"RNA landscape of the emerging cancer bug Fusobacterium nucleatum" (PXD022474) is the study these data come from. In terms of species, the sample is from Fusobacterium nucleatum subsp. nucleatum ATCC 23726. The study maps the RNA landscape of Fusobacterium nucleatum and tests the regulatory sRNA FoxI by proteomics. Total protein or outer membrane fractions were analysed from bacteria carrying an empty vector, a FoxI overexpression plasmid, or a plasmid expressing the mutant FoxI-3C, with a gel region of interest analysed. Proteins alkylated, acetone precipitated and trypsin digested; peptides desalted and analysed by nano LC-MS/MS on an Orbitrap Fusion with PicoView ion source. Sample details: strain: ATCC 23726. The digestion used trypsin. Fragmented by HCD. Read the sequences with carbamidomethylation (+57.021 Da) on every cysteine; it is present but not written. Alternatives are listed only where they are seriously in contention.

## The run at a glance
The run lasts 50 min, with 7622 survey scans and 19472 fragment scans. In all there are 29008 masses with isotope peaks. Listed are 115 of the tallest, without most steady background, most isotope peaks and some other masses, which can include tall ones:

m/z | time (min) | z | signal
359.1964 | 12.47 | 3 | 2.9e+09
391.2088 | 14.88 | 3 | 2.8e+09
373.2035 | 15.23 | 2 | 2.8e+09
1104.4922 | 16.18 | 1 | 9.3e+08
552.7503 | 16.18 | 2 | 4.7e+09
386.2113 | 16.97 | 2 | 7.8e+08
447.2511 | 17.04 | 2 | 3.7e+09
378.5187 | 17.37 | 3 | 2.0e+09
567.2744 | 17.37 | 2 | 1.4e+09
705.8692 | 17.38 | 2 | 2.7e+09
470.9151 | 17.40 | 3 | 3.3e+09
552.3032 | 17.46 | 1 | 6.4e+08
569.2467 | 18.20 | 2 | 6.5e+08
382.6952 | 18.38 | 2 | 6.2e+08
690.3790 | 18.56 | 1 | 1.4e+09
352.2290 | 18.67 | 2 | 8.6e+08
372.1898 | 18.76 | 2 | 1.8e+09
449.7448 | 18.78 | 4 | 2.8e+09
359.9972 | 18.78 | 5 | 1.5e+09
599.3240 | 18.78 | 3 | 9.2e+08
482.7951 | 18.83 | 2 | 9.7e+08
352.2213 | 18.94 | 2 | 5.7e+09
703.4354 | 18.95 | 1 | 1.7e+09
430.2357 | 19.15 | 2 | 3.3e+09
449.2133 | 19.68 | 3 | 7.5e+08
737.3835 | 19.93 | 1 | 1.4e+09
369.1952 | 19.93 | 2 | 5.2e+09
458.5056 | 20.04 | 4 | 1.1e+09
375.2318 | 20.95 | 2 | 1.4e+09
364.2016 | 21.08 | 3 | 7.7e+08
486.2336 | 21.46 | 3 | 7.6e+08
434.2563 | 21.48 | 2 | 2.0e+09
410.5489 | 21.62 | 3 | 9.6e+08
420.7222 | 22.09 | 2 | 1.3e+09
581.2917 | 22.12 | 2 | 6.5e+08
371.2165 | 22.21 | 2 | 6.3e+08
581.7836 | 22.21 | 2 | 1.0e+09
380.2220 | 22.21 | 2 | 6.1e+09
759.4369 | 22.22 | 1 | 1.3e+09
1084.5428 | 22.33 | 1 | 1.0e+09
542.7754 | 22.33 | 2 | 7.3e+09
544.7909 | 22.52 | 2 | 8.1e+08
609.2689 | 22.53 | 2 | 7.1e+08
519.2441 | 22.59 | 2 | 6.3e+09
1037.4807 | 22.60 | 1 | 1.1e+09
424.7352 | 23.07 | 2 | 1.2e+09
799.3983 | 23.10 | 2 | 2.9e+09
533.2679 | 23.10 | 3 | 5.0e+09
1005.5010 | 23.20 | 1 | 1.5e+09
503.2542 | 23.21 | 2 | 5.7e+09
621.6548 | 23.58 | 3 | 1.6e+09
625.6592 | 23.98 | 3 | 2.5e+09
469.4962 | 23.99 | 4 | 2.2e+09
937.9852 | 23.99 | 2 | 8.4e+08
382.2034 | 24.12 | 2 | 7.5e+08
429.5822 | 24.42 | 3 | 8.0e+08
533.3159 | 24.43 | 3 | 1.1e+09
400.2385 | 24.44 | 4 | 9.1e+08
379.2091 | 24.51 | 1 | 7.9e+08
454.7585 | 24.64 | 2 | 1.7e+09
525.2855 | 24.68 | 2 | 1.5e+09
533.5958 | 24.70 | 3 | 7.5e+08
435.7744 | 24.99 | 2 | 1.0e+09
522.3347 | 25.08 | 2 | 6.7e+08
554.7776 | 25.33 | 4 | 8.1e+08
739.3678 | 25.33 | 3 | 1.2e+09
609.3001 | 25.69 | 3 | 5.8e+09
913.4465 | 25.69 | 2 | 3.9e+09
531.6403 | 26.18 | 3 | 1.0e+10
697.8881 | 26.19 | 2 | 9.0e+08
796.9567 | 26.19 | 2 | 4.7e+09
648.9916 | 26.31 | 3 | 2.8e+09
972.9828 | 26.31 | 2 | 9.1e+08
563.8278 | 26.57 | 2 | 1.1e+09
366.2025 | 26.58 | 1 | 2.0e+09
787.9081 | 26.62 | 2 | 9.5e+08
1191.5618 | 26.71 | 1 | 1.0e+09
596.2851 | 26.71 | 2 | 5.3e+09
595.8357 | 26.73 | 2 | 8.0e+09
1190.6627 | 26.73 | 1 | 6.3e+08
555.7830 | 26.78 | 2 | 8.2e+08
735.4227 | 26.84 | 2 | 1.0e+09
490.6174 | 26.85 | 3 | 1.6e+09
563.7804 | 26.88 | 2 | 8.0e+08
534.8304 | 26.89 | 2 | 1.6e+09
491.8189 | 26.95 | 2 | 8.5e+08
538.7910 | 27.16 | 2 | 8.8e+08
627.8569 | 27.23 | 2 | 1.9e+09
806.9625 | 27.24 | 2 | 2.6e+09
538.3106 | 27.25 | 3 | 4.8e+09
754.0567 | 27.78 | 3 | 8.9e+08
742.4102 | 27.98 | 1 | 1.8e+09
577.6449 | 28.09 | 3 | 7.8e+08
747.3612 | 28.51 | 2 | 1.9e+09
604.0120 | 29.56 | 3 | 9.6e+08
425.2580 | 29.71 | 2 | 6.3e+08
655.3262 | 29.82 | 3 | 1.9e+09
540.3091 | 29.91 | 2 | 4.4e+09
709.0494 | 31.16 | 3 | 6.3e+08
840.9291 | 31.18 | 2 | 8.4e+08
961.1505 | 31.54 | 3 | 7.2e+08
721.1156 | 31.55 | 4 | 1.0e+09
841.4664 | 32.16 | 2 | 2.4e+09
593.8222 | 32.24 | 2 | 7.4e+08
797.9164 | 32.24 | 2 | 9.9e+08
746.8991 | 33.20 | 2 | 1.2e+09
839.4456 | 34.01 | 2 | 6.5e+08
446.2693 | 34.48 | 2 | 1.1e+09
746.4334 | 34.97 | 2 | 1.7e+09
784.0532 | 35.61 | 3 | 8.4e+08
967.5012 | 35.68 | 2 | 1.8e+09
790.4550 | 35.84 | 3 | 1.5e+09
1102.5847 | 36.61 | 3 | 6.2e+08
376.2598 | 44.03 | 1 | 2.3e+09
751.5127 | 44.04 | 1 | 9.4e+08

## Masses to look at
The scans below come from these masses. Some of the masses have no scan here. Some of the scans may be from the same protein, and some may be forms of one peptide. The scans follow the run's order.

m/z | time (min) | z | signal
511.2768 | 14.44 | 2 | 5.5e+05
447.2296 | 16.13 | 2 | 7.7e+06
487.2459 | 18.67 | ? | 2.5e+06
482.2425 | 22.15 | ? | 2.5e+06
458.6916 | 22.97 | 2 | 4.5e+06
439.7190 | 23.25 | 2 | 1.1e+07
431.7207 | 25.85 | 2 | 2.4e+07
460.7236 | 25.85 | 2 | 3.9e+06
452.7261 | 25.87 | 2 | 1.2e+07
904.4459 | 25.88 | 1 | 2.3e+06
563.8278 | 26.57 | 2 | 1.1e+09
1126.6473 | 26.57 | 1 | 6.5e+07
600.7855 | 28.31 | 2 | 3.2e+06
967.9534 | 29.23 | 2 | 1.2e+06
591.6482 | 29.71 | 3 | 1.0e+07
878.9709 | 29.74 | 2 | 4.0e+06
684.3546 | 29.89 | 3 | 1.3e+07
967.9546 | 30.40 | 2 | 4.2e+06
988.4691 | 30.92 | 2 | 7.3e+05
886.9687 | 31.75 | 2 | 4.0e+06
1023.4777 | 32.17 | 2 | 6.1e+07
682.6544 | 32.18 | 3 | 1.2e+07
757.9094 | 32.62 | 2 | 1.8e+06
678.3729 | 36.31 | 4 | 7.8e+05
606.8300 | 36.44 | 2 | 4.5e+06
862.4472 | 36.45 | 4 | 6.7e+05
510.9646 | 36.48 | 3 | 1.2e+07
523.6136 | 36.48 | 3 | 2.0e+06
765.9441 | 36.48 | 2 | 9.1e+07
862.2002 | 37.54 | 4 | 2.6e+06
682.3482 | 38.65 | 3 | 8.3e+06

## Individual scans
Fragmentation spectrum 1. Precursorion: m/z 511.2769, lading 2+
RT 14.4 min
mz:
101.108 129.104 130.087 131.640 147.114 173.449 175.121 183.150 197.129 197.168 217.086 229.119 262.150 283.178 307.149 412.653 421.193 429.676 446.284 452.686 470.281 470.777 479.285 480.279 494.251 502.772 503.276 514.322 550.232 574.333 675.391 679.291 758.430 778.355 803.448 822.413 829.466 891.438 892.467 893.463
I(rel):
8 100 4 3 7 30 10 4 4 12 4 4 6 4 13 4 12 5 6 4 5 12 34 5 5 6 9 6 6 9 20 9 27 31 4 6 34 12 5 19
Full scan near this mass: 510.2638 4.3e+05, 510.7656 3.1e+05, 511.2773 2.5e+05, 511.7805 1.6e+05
Suggested sequence: KAM(ox)TQAISR (confident)
Source protein: Small ribosomal subunit protein uS3 (rpsC, Q8RIG1)
Assignments:
- a1, 101.108
- y1, 175.121
- y2, 262.150
- b3-64, 283.178
- y4, 446.284
- parent-64^2, 479.285
- parent-17^2, 502.772
- y5, 574.333
- y6, 675.391
- y7, 822.413
- y8, 893.463

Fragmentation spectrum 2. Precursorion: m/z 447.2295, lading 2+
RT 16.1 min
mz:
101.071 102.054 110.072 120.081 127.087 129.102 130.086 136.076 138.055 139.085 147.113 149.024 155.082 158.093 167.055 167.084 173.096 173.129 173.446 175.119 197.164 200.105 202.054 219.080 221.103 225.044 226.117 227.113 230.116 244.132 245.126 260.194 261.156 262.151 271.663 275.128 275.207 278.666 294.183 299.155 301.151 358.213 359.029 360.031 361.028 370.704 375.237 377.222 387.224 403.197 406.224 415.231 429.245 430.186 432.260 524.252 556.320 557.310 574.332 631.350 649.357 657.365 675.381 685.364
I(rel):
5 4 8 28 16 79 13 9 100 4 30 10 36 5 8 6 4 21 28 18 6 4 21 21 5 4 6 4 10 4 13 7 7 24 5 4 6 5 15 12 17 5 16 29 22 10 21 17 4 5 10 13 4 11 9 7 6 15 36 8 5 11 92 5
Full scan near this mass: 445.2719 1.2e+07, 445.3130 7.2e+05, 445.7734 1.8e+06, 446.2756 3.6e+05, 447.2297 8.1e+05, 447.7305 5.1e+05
Compared with scan 1, this peptide measures about 128.09 Da lighter. The peaks in common include that scan's y1, y2, y5 and y6.
Suggested sequence: AM(ox)TQAISR (confident)
Source protein: Small ribosomal subunit protein uS3 (rpsC, Q8RIG1)
Assignments:
- Imm-Q, 101.071
- b2-64, 155.082
- y1-17, 158.093
- y1, 175.119
- b2, 219.080
- y2-17, 245.126
- y2, 262.151
- y5-18^2, 278.666
- TQA internal, 301.151
- y3-17, 358.213
- y3, 375.237
- y7-17^2, 403.197
- parent-64^2, 415.231
- y4-17, 429.245
- y5-18, 556.320
- y5-17, 557.310
- y5, 574.332
- y6-18, 657.365
- y6, 675.381

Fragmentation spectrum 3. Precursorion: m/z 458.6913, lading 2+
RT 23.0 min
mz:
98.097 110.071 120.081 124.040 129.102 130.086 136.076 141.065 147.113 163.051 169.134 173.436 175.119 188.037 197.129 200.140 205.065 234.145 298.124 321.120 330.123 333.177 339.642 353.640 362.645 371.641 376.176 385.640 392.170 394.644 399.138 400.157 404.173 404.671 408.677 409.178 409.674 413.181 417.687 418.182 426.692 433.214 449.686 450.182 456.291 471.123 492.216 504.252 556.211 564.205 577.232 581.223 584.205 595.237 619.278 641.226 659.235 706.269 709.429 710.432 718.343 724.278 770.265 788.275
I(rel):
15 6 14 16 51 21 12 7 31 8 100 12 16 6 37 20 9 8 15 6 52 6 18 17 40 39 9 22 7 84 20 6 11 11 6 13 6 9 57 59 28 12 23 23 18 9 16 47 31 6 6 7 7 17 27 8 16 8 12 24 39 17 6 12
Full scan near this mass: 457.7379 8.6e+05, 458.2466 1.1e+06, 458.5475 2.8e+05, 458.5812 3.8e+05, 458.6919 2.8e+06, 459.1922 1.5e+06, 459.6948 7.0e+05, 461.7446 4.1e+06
Suggested sequence: M(ox)GLDIGEK plus a calcium ion in place of two protons (+37.947 Da), site not determined (possible)
Source protein: Phosphoglycerate kinase (pgk, Q8RFN7), if the peptide is right
Assignments:
- y1-18, 129.102
- y1-17, 130.086
- b2-64, 141.065
- y1, 147.113
- b2, 205.065
- y3, 333.177
- parent-64^2, 426.692
- parent-18^2, 449.686
- parent-17^2, 450.182
- b4, 471.123
- a5, 556.211
- b6-64, 577.232
- y5-18, 581.223
- b5, 584.205
- b6, 641.226
- b7-64, 706.269
- b7, 770.265

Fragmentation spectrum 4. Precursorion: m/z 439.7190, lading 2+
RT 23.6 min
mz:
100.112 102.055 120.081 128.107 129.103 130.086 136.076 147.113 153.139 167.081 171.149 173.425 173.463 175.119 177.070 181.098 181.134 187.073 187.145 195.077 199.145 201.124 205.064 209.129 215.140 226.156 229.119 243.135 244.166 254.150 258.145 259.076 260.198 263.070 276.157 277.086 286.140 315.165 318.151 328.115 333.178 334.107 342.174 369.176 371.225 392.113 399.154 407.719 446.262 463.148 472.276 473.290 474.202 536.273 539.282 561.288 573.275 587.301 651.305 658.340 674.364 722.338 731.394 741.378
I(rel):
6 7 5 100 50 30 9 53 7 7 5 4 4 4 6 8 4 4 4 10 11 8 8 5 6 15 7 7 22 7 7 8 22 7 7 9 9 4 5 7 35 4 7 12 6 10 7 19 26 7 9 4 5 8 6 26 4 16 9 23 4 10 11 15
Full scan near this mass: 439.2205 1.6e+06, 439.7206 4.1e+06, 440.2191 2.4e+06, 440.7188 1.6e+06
Suggested sequence: M(ox)GLDIGEK (confident)
Source protein: Phosphoglycerate kinase (pgk, Q8RFN7)
Assignments:
- Imm-E, 102.055
- y1-18, 129.103
- y1-17, 130.086
- y1, 147.113
- a2, 177.070
- b2, 205.064
- b3-64, 254.150
- y2-18, 258.145
- y2, 276.157
- GLD internal, 286.140
- y3-18, 315.165
- b3, 318.151
- y3, 333.178
- b4-64, 369.176
- parent-64^2, 407.719
- y4, 446.262
- b6-64, 539.282
- y5, 561.288
- y7, 731.394

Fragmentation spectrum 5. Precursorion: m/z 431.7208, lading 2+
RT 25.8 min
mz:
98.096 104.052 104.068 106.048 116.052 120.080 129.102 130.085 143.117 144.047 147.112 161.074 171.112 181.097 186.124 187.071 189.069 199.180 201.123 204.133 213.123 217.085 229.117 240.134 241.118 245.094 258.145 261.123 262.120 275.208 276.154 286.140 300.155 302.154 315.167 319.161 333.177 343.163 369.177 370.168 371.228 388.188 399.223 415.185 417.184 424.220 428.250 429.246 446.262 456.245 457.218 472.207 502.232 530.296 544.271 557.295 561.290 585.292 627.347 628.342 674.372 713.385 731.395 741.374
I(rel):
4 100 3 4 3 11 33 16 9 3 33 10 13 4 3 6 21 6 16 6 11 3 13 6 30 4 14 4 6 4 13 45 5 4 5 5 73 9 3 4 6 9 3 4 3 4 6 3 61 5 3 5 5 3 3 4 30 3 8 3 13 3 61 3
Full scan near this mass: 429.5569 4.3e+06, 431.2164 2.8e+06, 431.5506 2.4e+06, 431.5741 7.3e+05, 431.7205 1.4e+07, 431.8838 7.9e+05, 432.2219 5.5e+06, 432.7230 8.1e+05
Against scan 4, this peptide measures about 16.00 Da lighter. Recurring here: scan 4's y1, y2, y3, y4, y5 and y7. Shifted by that mass: scan 4's b2 to 189.069, b3 to 302.154.
Suggested sequence: MGLDIGEK (confident)
Source protein: Phosphoglycerate kinase (pgk, Q8RFN7)
Assignments:
- Imm-M, 104.052
- y1-18, 129.102
- y1-17, 130.085
- GL-28 internal, 143.117
- y1, 147.112
- a2, 161.074
- GL internal, 171.112
- GE internal, 187.071
- b2, 189.069
- LD-28 internal, 201.123
- LD internal, 229.117
- y2-18, 258.145
- y2, 276.154
- GLD internal, 286.140
- IGE internal, 300.155
- b3, 302.154
- y3-18, 315.167
- y3, 333.177
- GLDI internal, 399.223
- DIGE internal, 415.185
- b4, 417.184
- y4-18, 428.250
- y4, 446.262
- y5, 561.290
- y6, 674.372
- y7-18, 713.385
- y7, 731.395

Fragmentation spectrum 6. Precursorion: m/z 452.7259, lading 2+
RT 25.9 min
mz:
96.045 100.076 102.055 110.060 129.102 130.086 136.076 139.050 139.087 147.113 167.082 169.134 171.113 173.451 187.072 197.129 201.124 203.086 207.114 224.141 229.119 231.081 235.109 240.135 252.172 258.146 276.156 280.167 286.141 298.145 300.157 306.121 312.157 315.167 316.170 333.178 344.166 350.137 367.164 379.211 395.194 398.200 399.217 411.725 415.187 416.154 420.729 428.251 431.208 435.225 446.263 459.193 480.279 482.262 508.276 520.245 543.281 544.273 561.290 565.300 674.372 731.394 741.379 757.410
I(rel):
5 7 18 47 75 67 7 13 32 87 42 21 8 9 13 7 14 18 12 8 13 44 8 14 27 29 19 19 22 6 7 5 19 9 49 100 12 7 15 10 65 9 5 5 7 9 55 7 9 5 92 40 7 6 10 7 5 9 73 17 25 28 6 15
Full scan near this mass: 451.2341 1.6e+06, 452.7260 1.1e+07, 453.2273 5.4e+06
Compared with scan 4, this peptide measures about 26.01 Da heavier. Recurring here: scan 4's y1, y2, y3, y4, y5 and y7. Shifted by that mass: that scan's b2 to 231.081, b3 to 344.166.
Suggested sequence: (+26)-M(ox)GLDIGEK (probable)
Source protein: Phosphoglycerate kinase (pgk, Q8RFN7)
Assignments:
- Imm-E, 102.055
- y1-18, 129.102
- y1-17, 130.086
- y1, 147.113
- b2-64, 167.082
- GL internal, 171.113
- GE internal, 187.072
- LD-28 internal, 201.124
- a2, 203.086
- LD internal, 229.119
- b2, 231.081
- y2-18, 258.146
- y2, 276.156
- b3-64, 280.167
- GLD internal, 286.141
- IGE internal, 300.157
- y3-18, 315.167
- a3, 316.170
- y3, 333.178
- b3, 344.166
- b4-64, 395.194
- DIGE internal, 415.187
- parent-64^2, 420.729
- y4-18, 428.251
- y4, 446.263
- b4, 459.193
- b5-64, 508.276
- y5-18, 543.281
- y5, 561.290
- b6-64, 565.300
- y6, 674.372
- y7, 731.394

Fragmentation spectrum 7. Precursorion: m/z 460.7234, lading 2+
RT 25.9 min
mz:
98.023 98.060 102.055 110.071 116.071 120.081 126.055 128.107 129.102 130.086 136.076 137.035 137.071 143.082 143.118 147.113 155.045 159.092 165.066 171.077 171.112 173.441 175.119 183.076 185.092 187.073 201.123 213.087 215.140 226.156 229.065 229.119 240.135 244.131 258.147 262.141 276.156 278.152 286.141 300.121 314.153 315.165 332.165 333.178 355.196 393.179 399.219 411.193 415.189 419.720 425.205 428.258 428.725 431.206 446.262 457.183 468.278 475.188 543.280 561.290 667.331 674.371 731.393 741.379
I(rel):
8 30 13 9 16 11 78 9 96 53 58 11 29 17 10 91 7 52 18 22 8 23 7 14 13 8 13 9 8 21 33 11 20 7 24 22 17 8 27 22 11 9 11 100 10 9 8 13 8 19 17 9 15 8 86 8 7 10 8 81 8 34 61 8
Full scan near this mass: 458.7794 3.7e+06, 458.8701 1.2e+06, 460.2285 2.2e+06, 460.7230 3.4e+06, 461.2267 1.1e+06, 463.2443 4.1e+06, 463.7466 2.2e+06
Relative to scan 4, the neutral mass is about 42.01 Da heavier. Shared peaks include scan 4's y1, y2, y3, y4, y5 and y7.
Suggested sequence: (ac)-M(ox)GLDIGEK (probable)
Source protein: Phosphoglycerate kinase (pgk, Q8RFN7)
Assignments:
- Imm-E, 102.055
- y1-18, 129.102
- y1-17, 130.086
- GL-28 internal, 143.118
- y1, 147.113
- GL internal, 171.112
- b2-64, 183.076
- GE internal, 187.073
- LD-28 internal, 201.123
- b2-18, 229.065
- LD internal, 229.119
- y2-18, 258.147
- y2, 276.156
- GLD internal, 286.141
- y3-18, 315.165
- a3, 332.165
- y3, 333.178
- parent-64^2, 428.725
- y4, 446.262
- b4, 475.188
- y5-18, 543.280
- y5, 561.290
- y6, 674.371
- y7, 731.393

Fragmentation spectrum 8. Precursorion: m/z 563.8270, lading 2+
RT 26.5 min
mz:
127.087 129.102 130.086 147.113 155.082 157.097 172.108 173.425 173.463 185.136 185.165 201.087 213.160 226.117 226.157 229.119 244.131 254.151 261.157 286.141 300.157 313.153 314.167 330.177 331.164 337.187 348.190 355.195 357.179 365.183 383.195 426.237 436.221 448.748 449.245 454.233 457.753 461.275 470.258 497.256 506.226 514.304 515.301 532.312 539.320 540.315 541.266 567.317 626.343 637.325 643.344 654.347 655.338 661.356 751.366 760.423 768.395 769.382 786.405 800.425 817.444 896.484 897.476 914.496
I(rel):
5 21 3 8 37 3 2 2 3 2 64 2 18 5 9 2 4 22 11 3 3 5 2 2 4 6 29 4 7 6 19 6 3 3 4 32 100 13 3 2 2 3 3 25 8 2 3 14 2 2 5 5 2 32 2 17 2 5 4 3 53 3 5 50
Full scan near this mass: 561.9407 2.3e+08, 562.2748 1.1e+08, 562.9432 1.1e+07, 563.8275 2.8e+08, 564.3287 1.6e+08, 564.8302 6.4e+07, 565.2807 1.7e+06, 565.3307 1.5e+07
Suggested sequence: VLPGVEAISNK (confident)
Source protein: Phosphoglycerate kinase (pgk, Q8RFN7)
Assignments:
- PG-28 internal, 127.087
- y1-18, 129.102
- y1-17, 130.086
- y1, 147.113
- PG internal, 155.082
- GV internal, 157.097
- a2, 185.165
- EA internal, 201.087
- b2, 213.160
- VE internal, 229.119
- y2-17, 244.131
- PGV internal, 254.151
- y2, 261.157
- GVE internal, 286.141
- VEA internal, 300.157
- y3-18, 330.177
- y3-17, 331.164
- y3, 348.190
- GVEA internal, 357.179
- PGVE internal, 383.195
- y9-18^2, 448.748
- y9-17^2, 449.245
- PGVEA internal, 454.233
- y9^2, 457.753
- y4, 461.275
- y5-18, 514.304
- y5, 532.312
- PGVEAI internal, 567.317
- y6-18, 643.344
- y6, 661.356
- y7, 760.423
- y8-17, 800.425
- y8, 817.444
- y9-18, 896.484
- y9-17, 897.476
- y9, 914.496

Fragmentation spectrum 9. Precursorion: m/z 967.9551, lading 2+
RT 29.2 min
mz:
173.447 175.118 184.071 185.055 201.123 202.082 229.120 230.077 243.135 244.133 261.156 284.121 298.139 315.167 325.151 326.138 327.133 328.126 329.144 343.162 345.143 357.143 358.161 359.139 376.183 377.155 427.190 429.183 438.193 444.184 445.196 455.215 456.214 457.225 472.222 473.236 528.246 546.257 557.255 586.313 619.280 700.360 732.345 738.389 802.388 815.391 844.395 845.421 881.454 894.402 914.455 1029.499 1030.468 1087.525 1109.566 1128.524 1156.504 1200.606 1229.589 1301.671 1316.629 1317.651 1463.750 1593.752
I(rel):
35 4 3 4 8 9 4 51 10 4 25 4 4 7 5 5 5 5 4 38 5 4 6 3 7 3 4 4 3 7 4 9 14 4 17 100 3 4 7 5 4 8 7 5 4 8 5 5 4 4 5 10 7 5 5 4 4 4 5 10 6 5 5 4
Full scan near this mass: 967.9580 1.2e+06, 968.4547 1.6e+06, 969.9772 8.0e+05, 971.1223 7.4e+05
Suggested sequence: NDIEFSTVDVDNIPN(deam)NK (probable)
Source protein: Phosphoglycerate kinase (pgk, Q8RFN7)
Assignments:
- TV internal, 201.123
- a2, 202.082
- DI internal, 229.120
- b2, 230.077
- IE internal, 243.135
- y2-17, 244.133
- y2, 261.156
- a3, 315.167
- b3-18, 325.151
- b3-17, 326.138
- VDN internal, 329.144
- b3, 343.162
- DIE internal, 358.161
- y3, 376.183
- y4-17, 456.214
- y4, 473.236
- y5, 586.313
- b5, 619.280
- y6, 700.360
- y13^2, 732.345
- y7, 815.391
- y8, 914.455
- y9, 1029.499
- y11, 1229.589
- y12, 1316.629

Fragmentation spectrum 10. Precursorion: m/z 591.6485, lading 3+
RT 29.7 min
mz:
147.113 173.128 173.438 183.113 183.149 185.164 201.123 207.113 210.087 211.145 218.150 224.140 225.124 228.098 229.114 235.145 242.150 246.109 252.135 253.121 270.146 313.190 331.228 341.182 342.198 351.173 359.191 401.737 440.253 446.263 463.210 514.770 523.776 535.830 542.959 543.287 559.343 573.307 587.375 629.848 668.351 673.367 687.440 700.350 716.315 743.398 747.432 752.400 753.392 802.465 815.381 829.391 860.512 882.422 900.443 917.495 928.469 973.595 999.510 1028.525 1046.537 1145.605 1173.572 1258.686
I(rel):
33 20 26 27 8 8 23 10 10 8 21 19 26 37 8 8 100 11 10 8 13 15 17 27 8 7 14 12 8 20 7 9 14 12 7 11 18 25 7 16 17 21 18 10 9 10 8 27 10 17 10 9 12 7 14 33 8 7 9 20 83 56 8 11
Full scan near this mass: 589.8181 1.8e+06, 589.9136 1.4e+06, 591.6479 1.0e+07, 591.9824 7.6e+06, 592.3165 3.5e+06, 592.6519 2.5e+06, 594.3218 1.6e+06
Suggested sequence: (ac)-NIGTSLVEDDKLDLAK (likely)
Source protein: Phosphoglycerate kinase (pgk, Q8RFN7), if the peptide is right
Assignments:
- y1, 147.113
- y2-17, 201.123
- y2, 218.150
- GTS-18 internal, 228.098
- a2, 242.150
- GTS internal, 246.109
- b2-18, 252.135
- b2-17, 253.121
- b2, 270.146
- IGTS internal, 359.191
- y7^2, 401.737
- y4, 446.263
- y9-18^2, 514.770
- y9^2, 523.776
- y5, 559.343
- y10^2, 573.307
- y11^2, 629.848
- y12^2, 673.367
- y6, 687.440
- y14-18^2, 743.398
- y14^2, 752.400
- y7, 802.465
- y8, 917.495
- y9-18, 1028.525
- y9, 1046.537
- y10, 1145.605
- y11, 1258.686

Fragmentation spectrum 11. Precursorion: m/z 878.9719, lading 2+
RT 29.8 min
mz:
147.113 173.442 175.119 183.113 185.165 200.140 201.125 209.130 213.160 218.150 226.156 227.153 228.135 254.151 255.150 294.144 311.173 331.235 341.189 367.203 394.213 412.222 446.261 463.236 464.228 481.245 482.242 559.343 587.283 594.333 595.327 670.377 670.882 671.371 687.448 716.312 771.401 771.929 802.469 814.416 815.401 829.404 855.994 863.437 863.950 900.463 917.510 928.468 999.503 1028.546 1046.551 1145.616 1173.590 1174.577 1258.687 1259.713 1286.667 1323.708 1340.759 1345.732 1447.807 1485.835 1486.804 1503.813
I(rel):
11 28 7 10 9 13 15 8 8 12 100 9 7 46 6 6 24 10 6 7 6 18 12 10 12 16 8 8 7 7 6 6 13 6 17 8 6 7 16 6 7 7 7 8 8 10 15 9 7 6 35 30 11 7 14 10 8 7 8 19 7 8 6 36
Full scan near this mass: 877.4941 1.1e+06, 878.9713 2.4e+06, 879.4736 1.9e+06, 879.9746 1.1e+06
Suggested sequence: (+26)-NIGTSLVEDDKLDLAK (probable)
Source protein: Phosphoglycerate kinase (pgk, Q8RFN7)
Assignments:
- y1, 147.113
- LV-28 internal, 185.165
- y2-18, 200.140
- y2-17, 201.125
- LV internal, 213.160
- y2, 218.150
- a2, 226.156
- b2, 254.151
- b3-17, 294.144
- b3, 311.173
- y3, 331.235
- b4-18, 394.213
- b4, 412.222
- y4, 446.261
- b5-18, 481.245
- y5, 559.343
- b6-18, 594.333
- y6, 687.448
- y7, 802.469
- y8-17, 900.463
- y8, 917.510
- y9-18, 1028.546
- y9, 1046.551
- y10, 1145.616
- y11, 1258.687
- y12, 1345.732
- y14, 1503.813

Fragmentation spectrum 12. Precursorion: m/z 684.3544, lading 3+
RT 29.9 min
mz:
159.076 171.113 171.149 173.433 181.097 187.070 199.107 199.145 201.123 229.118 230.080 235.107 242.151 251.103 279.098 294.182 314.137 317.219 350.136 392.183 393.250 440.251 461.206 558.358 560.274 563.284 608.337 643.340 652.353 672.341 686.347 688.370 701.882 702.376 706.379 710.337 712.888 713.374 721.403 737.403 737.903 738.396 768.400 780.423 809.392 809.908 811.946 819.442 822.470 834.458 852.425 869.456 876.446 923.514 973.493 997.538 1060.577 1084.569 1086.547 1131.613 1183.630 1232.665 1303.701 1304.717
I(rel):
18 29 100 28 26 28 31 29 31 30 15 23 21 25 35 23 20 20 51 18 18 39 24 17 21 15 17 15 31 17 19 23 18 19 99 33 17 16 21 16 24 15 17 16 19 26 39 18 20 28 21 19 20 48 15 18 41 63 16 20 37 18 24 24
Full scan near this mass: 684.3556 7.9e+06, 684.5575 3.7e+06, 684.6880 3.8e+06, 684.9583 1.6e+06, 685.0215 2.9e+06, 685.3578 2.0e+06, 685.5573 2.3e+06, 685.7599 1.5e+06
Suggested sequence: ADIDYAVATAHTTYGALGIK (confident)
Source protein: Small ribosomal subunit protein uS3 (rpsC, Q8RIG1)
Assignments:
- a2, 159.076
- b2, 187.070
- AVA internal, 242.151
- y3, 317.219
- DYA internal, 350.136
- IDY internal, 392.183
- y6, 558.358
- y13-18^2, 643.340
- y13^2, 652.353
- y14^2, 701.882
- y15^2, 737.403
- y15^2 M+1, 737.903
- y8, 822.470
- y17^2, 876.446
- y9, 923.514
- y10, 1060.577
- y11, 1131.613
- y12, 1232.665
- y13, 1303.701

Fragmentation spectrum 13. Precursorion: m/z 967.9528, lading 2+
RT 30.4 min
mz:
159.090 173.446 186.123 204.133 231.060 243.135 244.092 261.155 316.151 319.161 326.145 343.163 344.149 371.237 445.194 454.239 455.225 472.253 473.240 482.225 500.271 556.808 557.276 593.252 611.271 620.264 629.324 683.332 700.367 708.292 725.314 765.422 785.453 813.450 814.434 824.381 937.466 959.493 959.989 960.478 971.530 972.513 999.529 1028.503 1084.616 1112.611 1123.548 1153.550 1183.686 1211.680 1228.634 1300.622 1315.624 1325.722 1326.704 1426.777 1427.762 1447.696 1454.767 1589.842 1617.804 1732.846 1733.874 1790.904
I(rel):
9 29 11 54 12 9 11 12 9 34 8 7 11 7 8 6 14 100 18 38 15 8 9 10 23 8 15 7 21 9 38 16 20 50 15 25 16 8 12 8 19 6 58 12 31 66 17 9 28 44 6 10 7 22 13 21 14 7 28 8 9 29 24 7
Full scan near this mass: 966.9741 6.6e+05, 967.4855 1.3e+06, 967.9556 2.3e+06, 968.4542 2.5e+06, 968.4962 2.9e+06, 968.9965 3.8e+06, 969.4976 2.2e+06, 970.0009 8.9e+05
Suggested sequence: N(deam)DIEFSTVDVDNIPNNK (likely)
Source protein: Phosphoglycerate kinase (pgk, Q8RFN7), if the peptide is right
Assignments:
- b2, 231.060
- y2, 261.155
- a3, 316.151
- b3, 344.149
- y4-18, 454.239
- y4-17, 455.225
- y4, 472.253
- b5, 620.264
- y9, 1028.503
- y11, 1228.634
- y12, 1315.624

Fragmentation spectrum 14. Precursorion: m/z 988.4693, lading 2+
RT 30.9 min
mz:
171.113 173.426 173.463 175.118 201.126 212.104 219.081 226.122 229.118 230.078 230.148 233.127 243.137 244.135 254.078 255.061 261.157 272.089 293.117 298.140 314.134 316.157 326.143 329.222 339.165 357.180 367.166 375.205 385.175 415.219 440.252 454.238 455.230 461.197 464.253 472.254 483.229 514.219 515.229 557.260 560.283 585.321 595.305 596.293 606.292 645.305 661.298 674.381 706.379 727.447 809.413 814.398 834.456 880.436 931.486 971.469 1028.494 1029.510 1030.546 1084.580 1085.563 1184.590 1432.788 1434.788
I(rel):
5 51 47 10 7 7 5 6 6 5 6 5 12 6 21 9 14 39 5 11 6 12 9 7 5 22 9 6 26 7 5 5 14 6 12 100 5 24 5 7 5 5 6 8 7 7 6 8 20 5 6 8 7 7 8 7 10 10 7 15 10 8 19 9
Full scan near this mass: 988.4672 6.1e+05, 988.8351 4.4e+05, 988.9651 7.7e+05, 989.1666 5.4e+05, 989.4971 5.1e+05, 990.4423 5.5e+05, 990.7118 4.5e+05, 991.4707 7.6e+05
Suggested sequence: (ac)-NDIEFSTVDVDNIPNNK (probable)
Source protein: Phosphoglycerate kinase (pgk, Q8RFN7)
Assignments:
- y2-17, 244.135
- b2-18, 254.078
- b2-17, 255.061
- y2, 261.157
- b2, 272.089
- a3, 357.180
- b3-18, 367.166
- y3, 375.205
- b3, 385.175
- TVDV internal, 415.219
- y4-17, 455.230
- y4, 472.254
- b4, 514.219
- y11-17^2, 606.292
- b5, 661.298
- y7, 814.398
- y9, 1028.494

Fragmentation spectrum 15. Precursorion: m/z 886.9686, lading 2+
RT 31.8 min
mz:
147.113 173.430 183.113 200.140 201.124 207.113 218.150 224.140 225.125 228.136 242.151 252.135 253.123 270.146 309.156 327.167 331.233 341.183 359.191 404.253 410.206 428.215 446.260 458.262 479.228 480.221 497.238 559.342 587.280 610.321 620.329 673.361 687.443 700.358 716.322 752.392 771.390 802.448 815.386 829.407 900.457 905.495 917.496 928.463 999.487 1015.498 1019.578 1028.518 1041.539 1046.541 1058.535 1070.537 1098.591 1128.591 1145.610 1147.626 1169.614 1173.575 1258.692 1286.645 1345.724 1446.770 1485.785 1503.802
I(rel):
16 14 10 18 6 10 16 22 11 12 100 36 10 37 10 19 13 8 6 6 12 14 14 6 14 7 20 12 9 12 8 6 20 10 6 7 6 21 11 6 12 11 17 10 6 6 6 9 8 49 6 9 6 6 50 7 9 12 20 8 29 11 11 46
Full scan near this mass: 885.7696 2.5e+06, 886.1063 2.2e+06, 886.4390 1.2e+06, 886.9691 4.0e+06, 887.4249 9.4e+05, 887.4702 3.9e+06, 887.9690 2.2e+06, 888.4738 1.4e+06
Against scan 11, the neutral mass is about 15.99 Da heavier. Recurring here: scan 11's y5, y6, y8, y9, y10, y11, y12 and y14. Shifted by that mass: that scan's b2 to 270.146, b3 to 327.167, b4 to 428.215.
Suggested sequence: (ac)-NIGTSLVEDDKLDLAK (likely)
Source protein: Phosphoglycerate kinase (pgk, Q8RFN7), if the peptide is right
Assignments:
- y1, 147.113
- y2-18, 200.140
- y2-17, 201.124
- y2, 218.150
- a2, 242.151
- b2-18, 252.135
- b2, 270.146
- b3-18, 309.156
- b3, 327.167
- y3, 331.233
- IGTS internal, 359.191
- b4-18, 410.206
- b4, 428.215
- y4, 446.260
- b5-18, 497.238
- y5, 559.342
- b6-18, 610.321
- y12^2, 673.361
- y6, 687.443
- y14^2, 752.392
- y8, 917.496
- y9-18, 1028.518
- y9, 1046.541
- y10-17, 1128.591
- y10, 1145.610
- y11, 1258.692
- y12, 1345.724
- y13, 1446.770
- y14-18, 1485.785
- y14, 1503.802

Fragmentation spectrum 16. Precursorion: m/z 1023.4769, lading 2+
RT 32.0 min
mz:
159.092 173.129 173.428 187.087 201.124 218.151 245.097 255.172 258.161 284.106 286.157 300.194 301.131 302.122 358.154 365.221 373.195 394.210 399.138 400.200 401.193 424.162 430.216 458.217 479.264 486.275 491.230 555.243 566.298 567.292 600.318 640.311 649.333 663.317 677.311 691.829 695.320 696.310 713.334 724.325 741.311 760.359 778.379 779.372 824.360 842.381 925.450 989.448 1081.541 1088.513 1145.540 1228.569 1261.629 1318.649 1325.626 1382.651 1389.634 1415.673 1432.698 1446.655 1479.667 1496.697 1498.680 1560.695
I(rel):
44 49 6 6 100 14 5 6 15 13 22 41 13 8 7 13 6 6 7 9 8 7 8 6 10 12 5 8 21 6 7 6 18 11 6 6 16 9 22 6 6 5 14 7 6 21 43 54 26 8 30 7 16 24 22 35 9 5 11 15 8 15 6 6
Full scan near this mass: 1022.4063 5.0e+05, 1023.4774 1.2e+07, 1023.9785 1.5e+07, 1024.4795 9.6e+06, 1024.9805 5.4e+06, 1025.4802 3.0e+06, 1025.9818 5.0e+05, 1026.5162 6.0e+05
Suggested sequence: TVVWNGPM(ox)GVFEM(ox)SNFAK (confident)
Source protein: Phosphoglycerate kinase (pgk, Q8RFN7)
Assignments:
- Imm-W, 159.092
- a2, 173.129
- b2, 201.124
- y2, 218.151
- PM(ox) internal, 245.097
- VW-28 internal, 258.161
- VW internal, 286.157
- b3, 300.194
- WN internal, 301.131
- GPM(ox) internal, 302.122
- WNG internal, 358.154
- y3, 365.221
- VWN internal, 400.200
- y4, 479.264
- b4, 486.275
- y5, 566.298
- b5, 600.318
- b6-17, 640.311
- y6-64, 649.333
- y12-64^2, 663.317
- y12^2, 695.320
- y6-17, 696.310
- y6, 713.334
- y7-64, 778.379
- y7-18, 824.360
- y7, 842.381
- y8-64, 925.450
- y8, 989.448
- y10-64, 1081.541
- y9, 1088.513
- y10, 1145.540
- y11-64, 1228.569
- y12-64, 1325.626
- y13-64, 1382.651
- y12, 1389.634
- y13, 1446.655
- y14-64, 1496.697
- y14, 1560.695

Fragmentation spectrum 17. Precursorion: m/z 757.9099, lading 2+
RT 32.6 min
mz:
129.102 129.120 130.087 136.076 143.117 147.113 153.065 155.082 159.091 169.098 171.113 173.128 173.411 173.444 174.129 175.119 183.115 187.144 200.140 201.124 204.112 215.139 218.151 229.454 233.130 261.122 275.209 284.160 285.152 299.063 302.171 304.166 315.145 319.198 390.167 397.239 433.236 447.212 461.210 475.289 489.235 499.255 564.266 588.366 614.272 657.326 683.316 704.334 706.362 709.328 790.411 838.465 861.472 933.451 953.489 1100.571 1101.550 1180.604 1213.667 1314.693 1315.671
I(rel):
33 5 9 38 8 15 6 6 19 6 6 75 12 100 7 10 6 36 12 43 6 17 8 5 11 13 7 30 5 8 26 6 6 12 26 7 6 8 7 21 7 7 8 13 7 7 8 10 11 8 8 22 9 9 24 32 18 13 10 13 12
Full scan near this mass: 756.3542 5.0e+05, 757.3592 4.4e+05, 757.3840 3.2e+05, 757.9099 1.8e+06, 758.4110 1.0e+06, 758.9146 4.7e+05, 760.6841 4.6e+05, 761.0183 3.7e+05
Suggested sequence: TVTLFDSYIK(fo)TAK (probable)
Source protein: Phosphoglycerate kinase (pgk, Q8RFN7)
Assignments:
- y1-18, 129.102
- y1-17, 130.087
- Imm-Y, 136.076
- y1, 147.113
- a2, 173.128
- b2-18, 183.115
- TL-28 internal, 187.144
- y2-18, 200.140
- b2, 201.124
- TL internal, 215.139
- y2, 218.151
- b3-18, 284.160
- b3, 302.171
- y3, 319.198
- b4-18, 397.239
- y4, 475.289
- y5, 588.366
- y7, 838.465
- y8, 953.489
- y9, 1100.571
- y10, 1213.667
- y11, 1314.693

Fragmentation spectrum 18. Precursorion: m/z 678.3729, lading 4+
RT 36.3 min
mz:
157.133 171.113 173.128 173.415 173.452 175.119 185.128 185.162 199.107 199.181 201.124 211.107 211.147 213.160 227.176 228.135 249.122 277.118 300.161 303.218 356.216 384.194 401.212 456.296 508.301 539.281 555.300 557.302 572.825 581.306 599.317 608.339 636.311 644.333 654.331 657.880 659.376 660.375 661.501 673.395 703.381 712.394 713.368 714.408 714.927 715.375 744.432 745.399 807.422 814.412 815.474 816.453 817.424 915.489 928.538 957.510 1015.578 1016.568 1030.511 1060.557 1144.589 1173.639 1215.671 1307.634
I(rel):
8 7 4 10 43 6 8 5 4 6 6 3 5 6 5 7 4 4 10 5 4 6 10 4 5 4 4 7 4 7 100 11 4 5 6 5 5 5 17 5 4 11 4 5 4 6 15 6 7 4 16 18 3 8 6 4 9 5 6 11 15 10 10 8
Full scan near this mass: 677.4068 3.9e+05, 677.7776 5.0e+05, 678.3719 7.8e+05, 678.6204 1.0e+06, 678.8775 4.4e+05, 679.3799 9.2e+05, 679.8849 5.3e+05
Suggested sequence: VQEIKDLN(deam)GDAVLVAESIAAQIEKR (probable)
Source protein: Small ribosomal subunit protein uS3 (rpsC, Q8RIG1)
Assignments:
- y1, 175.119
- b2-17, 211.107
- b2, 228.135
- y2, 303.218
- y9^2, 508.301
- y10^2, 572.825
- y11^2, 608.339
- y12^2, 657.880
- y5, 673.395
- y13^2, 714.408
- y6, 744.432
- y7, 815.474
- y9, 1015.578
- y11, 1215.671

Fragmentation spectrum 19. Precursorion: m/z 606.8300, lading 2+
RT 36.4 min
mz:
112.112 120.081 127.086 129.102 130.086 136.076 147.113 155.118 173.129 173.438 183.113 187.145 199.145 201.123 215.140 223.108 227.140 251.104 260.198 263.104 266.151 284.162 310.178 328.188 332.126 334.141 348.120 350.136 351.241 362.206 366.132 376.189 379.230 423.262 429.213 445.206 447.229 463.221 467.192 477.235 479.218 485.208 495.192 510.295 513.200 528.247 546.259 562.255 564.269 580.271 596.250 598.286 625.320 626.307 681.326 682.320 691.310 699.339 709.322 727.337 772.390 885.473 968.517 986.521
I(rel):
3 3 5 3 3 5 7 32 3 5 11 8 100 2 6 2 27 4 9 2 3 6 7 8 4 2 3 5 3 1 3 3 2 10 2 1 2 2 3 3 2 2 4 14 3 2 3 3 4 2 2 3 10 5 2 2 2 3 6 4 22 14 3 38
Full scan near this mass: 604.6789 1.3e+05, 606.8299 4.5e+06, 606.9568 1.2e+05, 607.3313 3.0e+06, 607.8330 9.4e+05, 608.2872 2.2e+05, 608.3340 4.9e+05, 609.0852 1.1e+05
Suggested sequence: (+26)-TVTLFDSYIK (likely)
Source protein: Phosphoglycerate kinase (pgk, Q8RFN7), if the peptide is right
Assignments:
- Imm-F, 120.081
- y1-18, 129.102
- y1-17, 130.086
- Imm-Y, 136.076
- y1, 147.113
- VT-28 internal, 173.129
- VT-18 internal, 183.113
- TL-28 internal, 187.145
- a2, 199.145
- VT internal, 201.123
- TL internal, 215.140
- SY-28 internal, 223.108
- b2, 227.140
- SY internal, 251.104
- y2, 260.198
- FD internal, 263.104
- b3-18, 310.178
- b3, 328.188
- FDS-18 internal, 332.126
- DSY-18 internal, 348.120
- FDS internal, 350.136
- TLF internal, 362.206
- DSY internal, 366.132
- LFD internal, 376.189
- y3, 423.262
- LFDS internal, 463.221
- TLFD internal, 477.235
- DSYI internal, 479.218
- y4, 510.295
- FDSY internal, 513.200
- y5, 625.320
- y6, 772.390
- y7, 885.473
- y8-18, 968.517
- y8, 986.521

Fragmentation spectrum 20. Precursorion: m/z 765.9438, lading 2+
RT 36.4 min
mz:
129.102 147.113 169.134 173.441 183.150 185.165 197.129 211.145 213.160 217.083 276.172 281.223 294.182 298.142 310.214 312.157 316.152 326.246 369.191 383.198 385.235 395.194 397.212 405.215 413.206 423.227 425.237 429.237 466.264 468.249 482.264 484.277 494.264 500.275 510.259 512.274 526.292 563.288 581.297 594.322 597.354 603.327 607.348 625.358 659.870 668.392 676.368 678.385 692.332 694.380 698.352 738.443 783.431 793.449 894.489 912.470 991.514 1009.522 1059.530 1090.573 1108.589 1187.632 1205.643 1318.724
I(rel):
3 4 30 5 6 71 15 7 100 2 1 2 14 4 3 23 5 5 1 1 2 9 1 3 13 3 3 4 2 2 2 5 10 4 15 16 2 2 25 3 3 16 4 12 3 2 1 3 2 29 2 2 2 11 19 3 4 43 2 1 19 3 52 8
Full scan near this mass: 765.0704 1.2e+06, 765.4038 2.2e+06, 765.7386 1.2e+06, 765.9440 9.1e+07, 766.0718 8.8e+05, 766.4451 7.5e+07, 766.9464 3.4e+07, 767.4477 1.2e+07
Suggested sequence: IVLPVDTVIASEFK (confident)
Source protein: Phosphoglycerate kinase (pgk, Q8RFN7)
Assignments:
- y1-18, 129.102
- y1, 147.113
- PV-28 internal, 169.134
- LP-28 internal, 183.150
- a2, 185.165
- PV internal, 197.129
- LP internal, 211.145
- b2, 213.160
- DT internal, 217.083
- y2-18, 276.172
- y2, 294.182
- VDT-18 internal, 298.142
- VLP internal, 310.214
- PVD internal, 312.157
- VDT internal, 316.152
- b3, 326.246
- y3-18, 405.215
- PVDT internal, 413.206
- y3, 423.227
- DTVI internal, 429.237
- y4, 510.259
- PVDTV internal, 512.274
- y5-18, 563.288
- y5, 581.297
- y11-18^2, 594.322
- y11^2, 603.327
- PVDTVI internal, 625.358
- y12^2, 659.870
- y6-18, 676.368
- y6, 694.380
- b7, 738.443
- y7, 793.449
- y8, 894.489
- y9-18, 991.514
- y9, 1009.522
- y10-18, 1090.573
- y10, 1108.589
- y11-18, 1187.632
- y11, 1205.643
- y12, 1318.724

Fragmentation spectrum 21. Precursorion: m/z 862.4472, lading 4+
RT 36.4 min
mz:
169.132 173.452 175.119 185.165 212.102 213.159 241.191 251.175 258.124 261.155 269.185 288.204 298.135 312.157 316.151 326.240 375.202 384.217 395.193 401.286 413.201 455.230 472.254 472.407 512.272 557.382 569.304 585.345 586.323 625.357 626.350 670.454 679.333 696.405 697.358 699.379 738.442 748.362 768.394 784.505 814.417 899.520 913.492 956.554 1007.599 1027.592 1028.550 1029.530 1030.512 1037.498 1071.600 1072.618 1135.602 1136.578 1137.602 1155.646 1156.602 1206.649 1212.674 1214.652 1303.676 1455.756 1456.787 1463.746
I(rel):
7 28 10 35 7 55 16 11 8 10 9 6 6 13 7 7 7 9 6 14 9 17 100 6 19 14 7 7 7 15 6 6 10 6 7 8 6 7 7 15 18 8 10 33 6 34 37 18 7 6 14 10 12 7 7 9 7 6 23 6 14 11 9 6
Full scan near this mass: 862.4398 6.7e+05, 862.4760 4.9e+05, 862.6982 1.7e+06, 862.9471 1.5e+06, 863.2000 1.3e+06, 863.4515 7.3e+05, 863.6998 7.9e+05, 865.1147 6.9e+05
Against scan 20, this peptide measures about 1915.89 Da heavier. The peaks in common include that scan's b2, b3 and b7.
Suggested sequence: IVLPVDTVIASEFKN(deam)DIEFSTVDVDNIPNNK (possible); or IVLPVDTVIASEFKNDIEFSTVDVDNIPNNK at M+1 (unlikely)
Source protein: Phosphoglycerate kinase (pgk, Q8RFN7), if the peptide is right
Assignments (first sequence):
- a2, 185.165
- b2, 213.159
- y2, 261.155
- PVD internal, 312.157
- VDT internal, 316.151
- b3, 326.240
- y3, 375.202
- y4-17, 455.230
- y4, 472.254
- PVDTV internal, 512.272
- y5, 585.345
- PVDTVI internal, 625.357
- y6, 699.379
- b7, 738.442
- y7, 814.417

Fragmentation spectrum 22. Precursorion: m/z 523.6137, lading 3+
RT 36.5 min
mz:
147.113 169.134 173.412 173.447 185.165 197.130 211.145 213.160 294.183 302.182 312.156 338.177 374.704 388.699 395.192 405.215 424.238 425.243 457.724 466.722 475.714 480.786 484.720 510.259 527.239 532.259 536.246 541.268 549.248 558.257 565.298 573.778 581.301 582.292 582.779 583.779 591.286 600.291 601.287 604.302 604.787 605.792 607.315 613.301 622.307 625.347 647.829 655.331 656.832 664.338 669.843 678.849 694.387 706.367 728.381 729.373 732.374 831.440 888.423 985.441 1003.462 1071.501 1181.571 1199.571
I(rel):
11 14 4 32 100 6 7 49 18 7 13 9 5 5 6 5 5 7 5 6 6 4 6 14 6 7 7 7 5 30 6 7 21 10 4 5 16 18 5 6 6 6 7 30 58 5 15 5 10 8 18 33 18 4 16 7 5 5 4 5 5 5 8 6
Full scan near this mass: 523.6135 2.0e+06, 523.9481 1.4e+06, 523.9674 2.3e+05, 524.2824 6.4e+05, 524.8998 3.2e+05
Against scan 20, the neutral mass is about 37.95 Da heavier. Shared peaks include scan 20's b2, y1, y2, y4, y5 and y6. Moved by the same mass, divided by the ion's charge: that scan's y11^2 to 622.307, y12^2 to 678.849.
Suggested sequence: IVLPVDTVIASEFK and a calcium ion in place of two protons (+37.947 Da), position not fixed by the fragments (probable)
Source protein: Phosphoglycerate kinase (pgk, Q8RFN7)
Assignments:
- y1, 147.113
- PV-28 internal, 169.134
- a2, 185.165
- PV internal, 197.130
- LP internal, 211.145
- b2, 213.160
- y2, 294.183
- y3-18, 405.215
- y4, 510.259
- y10^2, 573.778
- y5, 581.301
- y11-18^2, 613.301
- y11^2, 622.307
- y12-18^2, 669.843
- y12^2, 678.849
- y6, 694.387
- y13^2, 728.381

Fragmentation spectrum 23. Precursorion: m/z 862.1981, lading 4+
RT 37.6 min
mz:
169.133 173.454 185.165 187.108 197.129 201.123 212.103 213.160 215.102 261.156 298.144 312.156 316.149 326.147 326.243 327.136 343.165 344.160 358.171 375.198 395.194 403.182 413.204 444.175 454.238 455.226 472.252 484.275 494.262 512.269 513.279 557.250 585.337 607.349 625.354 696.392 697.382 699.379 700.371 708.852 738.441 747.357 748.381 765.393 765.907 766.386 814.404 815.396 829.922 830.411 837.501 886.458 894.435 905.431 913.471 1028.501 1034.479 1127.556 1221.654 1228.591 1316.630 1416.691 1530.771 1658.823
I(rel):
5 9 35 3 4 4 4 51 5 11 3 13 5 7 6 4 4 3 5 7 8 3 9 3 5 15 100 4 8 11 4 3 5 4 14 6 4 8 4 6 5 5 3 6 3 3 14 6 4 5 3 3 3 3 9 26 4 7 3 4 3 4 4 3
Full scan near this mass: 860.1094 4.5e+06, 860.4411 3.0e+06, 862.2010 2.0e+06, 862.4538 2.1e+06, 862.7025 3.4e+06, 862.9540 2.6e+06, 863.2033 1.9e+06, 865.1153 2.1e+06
Compared with scan 20, the neutral mass is about 1914.89 Da heavier. The peaks in common include scan 20's b2, b3 and b7.
Suggested sequence: IVLPVDTVIASEFKNDIEFSTVDVDNIPNNK (probable)
Source protein: Phosphoglycerate kinase (pgk, Q8RFN7)
Assignments:
- PV-28 internal, 169.133
- a2, 185.165
- VD-28 internal, 187.108
- PV internal, 197.129
- TV internal, 201.123
- PN internal, 212.103
- b2, 213.160
- VD internal, 215.102
- y2, 261.156
- PVD internal, 312.156
- VDT internal, 316.149
- PNN internal, 326.147
- b3, 326.243
- y3-17, 358.171
- y3, 375.198
- STVD internal, 403.182
- PVDT internal, 413.204
- DVDN internal, 444.175
- y4-18, 454.238
- y4-17, 455.226
- y4, 472.252
- PVDTV internal, 512.269
- y5, 585.337
- PVDTVI internal, 625.354
- y6, 699.379
- b7, 738.441
- y7, 814.404
- b8, 837.501
- y8, 913.471
- y9, 1028.501

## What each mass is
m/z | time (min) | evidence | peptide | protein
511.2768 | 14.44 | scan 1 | KAM(ox)TQAISR | rpsC
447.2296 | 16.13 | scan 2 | AM(ox)TQAISR | rpsC
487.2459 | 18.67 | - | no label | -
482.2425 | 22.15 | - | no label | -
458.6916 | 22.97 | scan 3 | M(ox)GLDIGEK plus a calcium ion in place of two protons (+37.947 Da), site not determined (only a guess) | pgk, if the peptide is right
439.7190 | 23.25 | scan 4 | M(ox)GLDIGEK | pgk
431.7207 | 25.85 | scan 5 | MGLDIGEK | pgk
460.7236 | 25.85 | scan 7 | (ac)-M(ox)GLDIGEK | pgk
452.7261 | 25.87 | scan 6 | (+26)-M(ox)GLDIGEK | pgk
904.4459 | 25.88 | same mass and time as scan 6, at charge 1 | (+26)-M(ox)GLDIGEK | pgk
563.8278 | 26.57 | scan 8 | VLPGVEAISNK | pgk
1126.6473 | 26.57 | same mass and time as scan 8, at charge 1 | VLPGVEAISNK | pgk
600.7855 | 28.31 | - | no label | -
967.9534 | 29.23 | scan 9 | NDIEFSTVDVDNIPN(deam)NK | pgk
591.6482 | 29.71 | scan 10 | (ac)-NIGTSLVEDDKLDLAK (uncertain) | pgk, if the peptide is right
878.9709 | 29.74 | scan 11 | (+26)-NIGTSLVEDDKLDLAK | pgk
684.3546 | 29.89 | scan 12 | ADIDYAVATAHTTYGALGIK | rpsC
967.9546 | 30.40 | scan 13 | N(deam)DIEFSTVDVDNIPNNK (uncertain) | pgk, if the peptide is right
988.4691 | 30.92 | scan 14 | (ac)-NDIEFSTVDVDNIPNNK | pgk
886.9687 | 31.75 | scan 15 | (ac)-NIGTSLVEDDKLDLAK (uncertain) | pgk, if the peptide is right
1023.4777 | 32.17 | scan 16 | TVVWNGPM(ox)GVFEM(ox)SNFAK | pgk
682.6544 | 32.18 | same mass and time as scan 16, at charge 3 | TVVWNGPM(ox)GVFEM(ox)SNFAK | pgk
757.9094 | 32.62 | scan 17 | TVTLFDSYIK(fo)TAK | pgk
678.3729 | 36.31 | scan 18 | VQEIKDLN(deam)GDAVLVAESIAAQIEKR | rpsC
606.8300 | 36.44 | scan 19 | (+26)-TVTLFDSYIK (uncertain) | pgk, if the peptide is right
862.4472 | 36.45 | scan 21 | IVLPVDTVIASEFKN(deam)DIEFSTVDVDNIPNNK (uncertain) | pgk, if the peptide is right
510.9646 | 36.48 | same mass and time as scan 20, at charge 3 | IVLPVDTVIASEFK | pgk
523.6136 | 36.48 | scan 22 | IVLPVDTVIASEFK with a calcium ion in place of two protons (+37.947 Da); the site is not settled | pgk
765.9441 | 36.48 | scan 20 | IVLPVDTVIASEFK | pgk
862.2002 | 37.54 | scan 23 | IVLPVDTVIASEFKNDIEFSTVDVDNIPNNK | pgk
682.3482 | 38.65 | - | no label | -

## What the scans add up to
- Scans 1, 2, 12 and 18: 4 peptides of Small ribosomal subunit protein uS3 (rpsC, Q8RIG1). These scans cover residues 104-128, 133-141 and 182-201 of its 219 residues.
- Scans 4, 5, 6, 7, 8, 9, 11, 14, 16, 17, 20, 22 and 23: 8 peptides of Phosphoglycerate kinase (pgk, Q8RFN7). These scans cover residues 239-254, 264-333 and 388-398 of its 398 residues. Scans 3, 10, 13, 15, 19 and 21 may belong here too.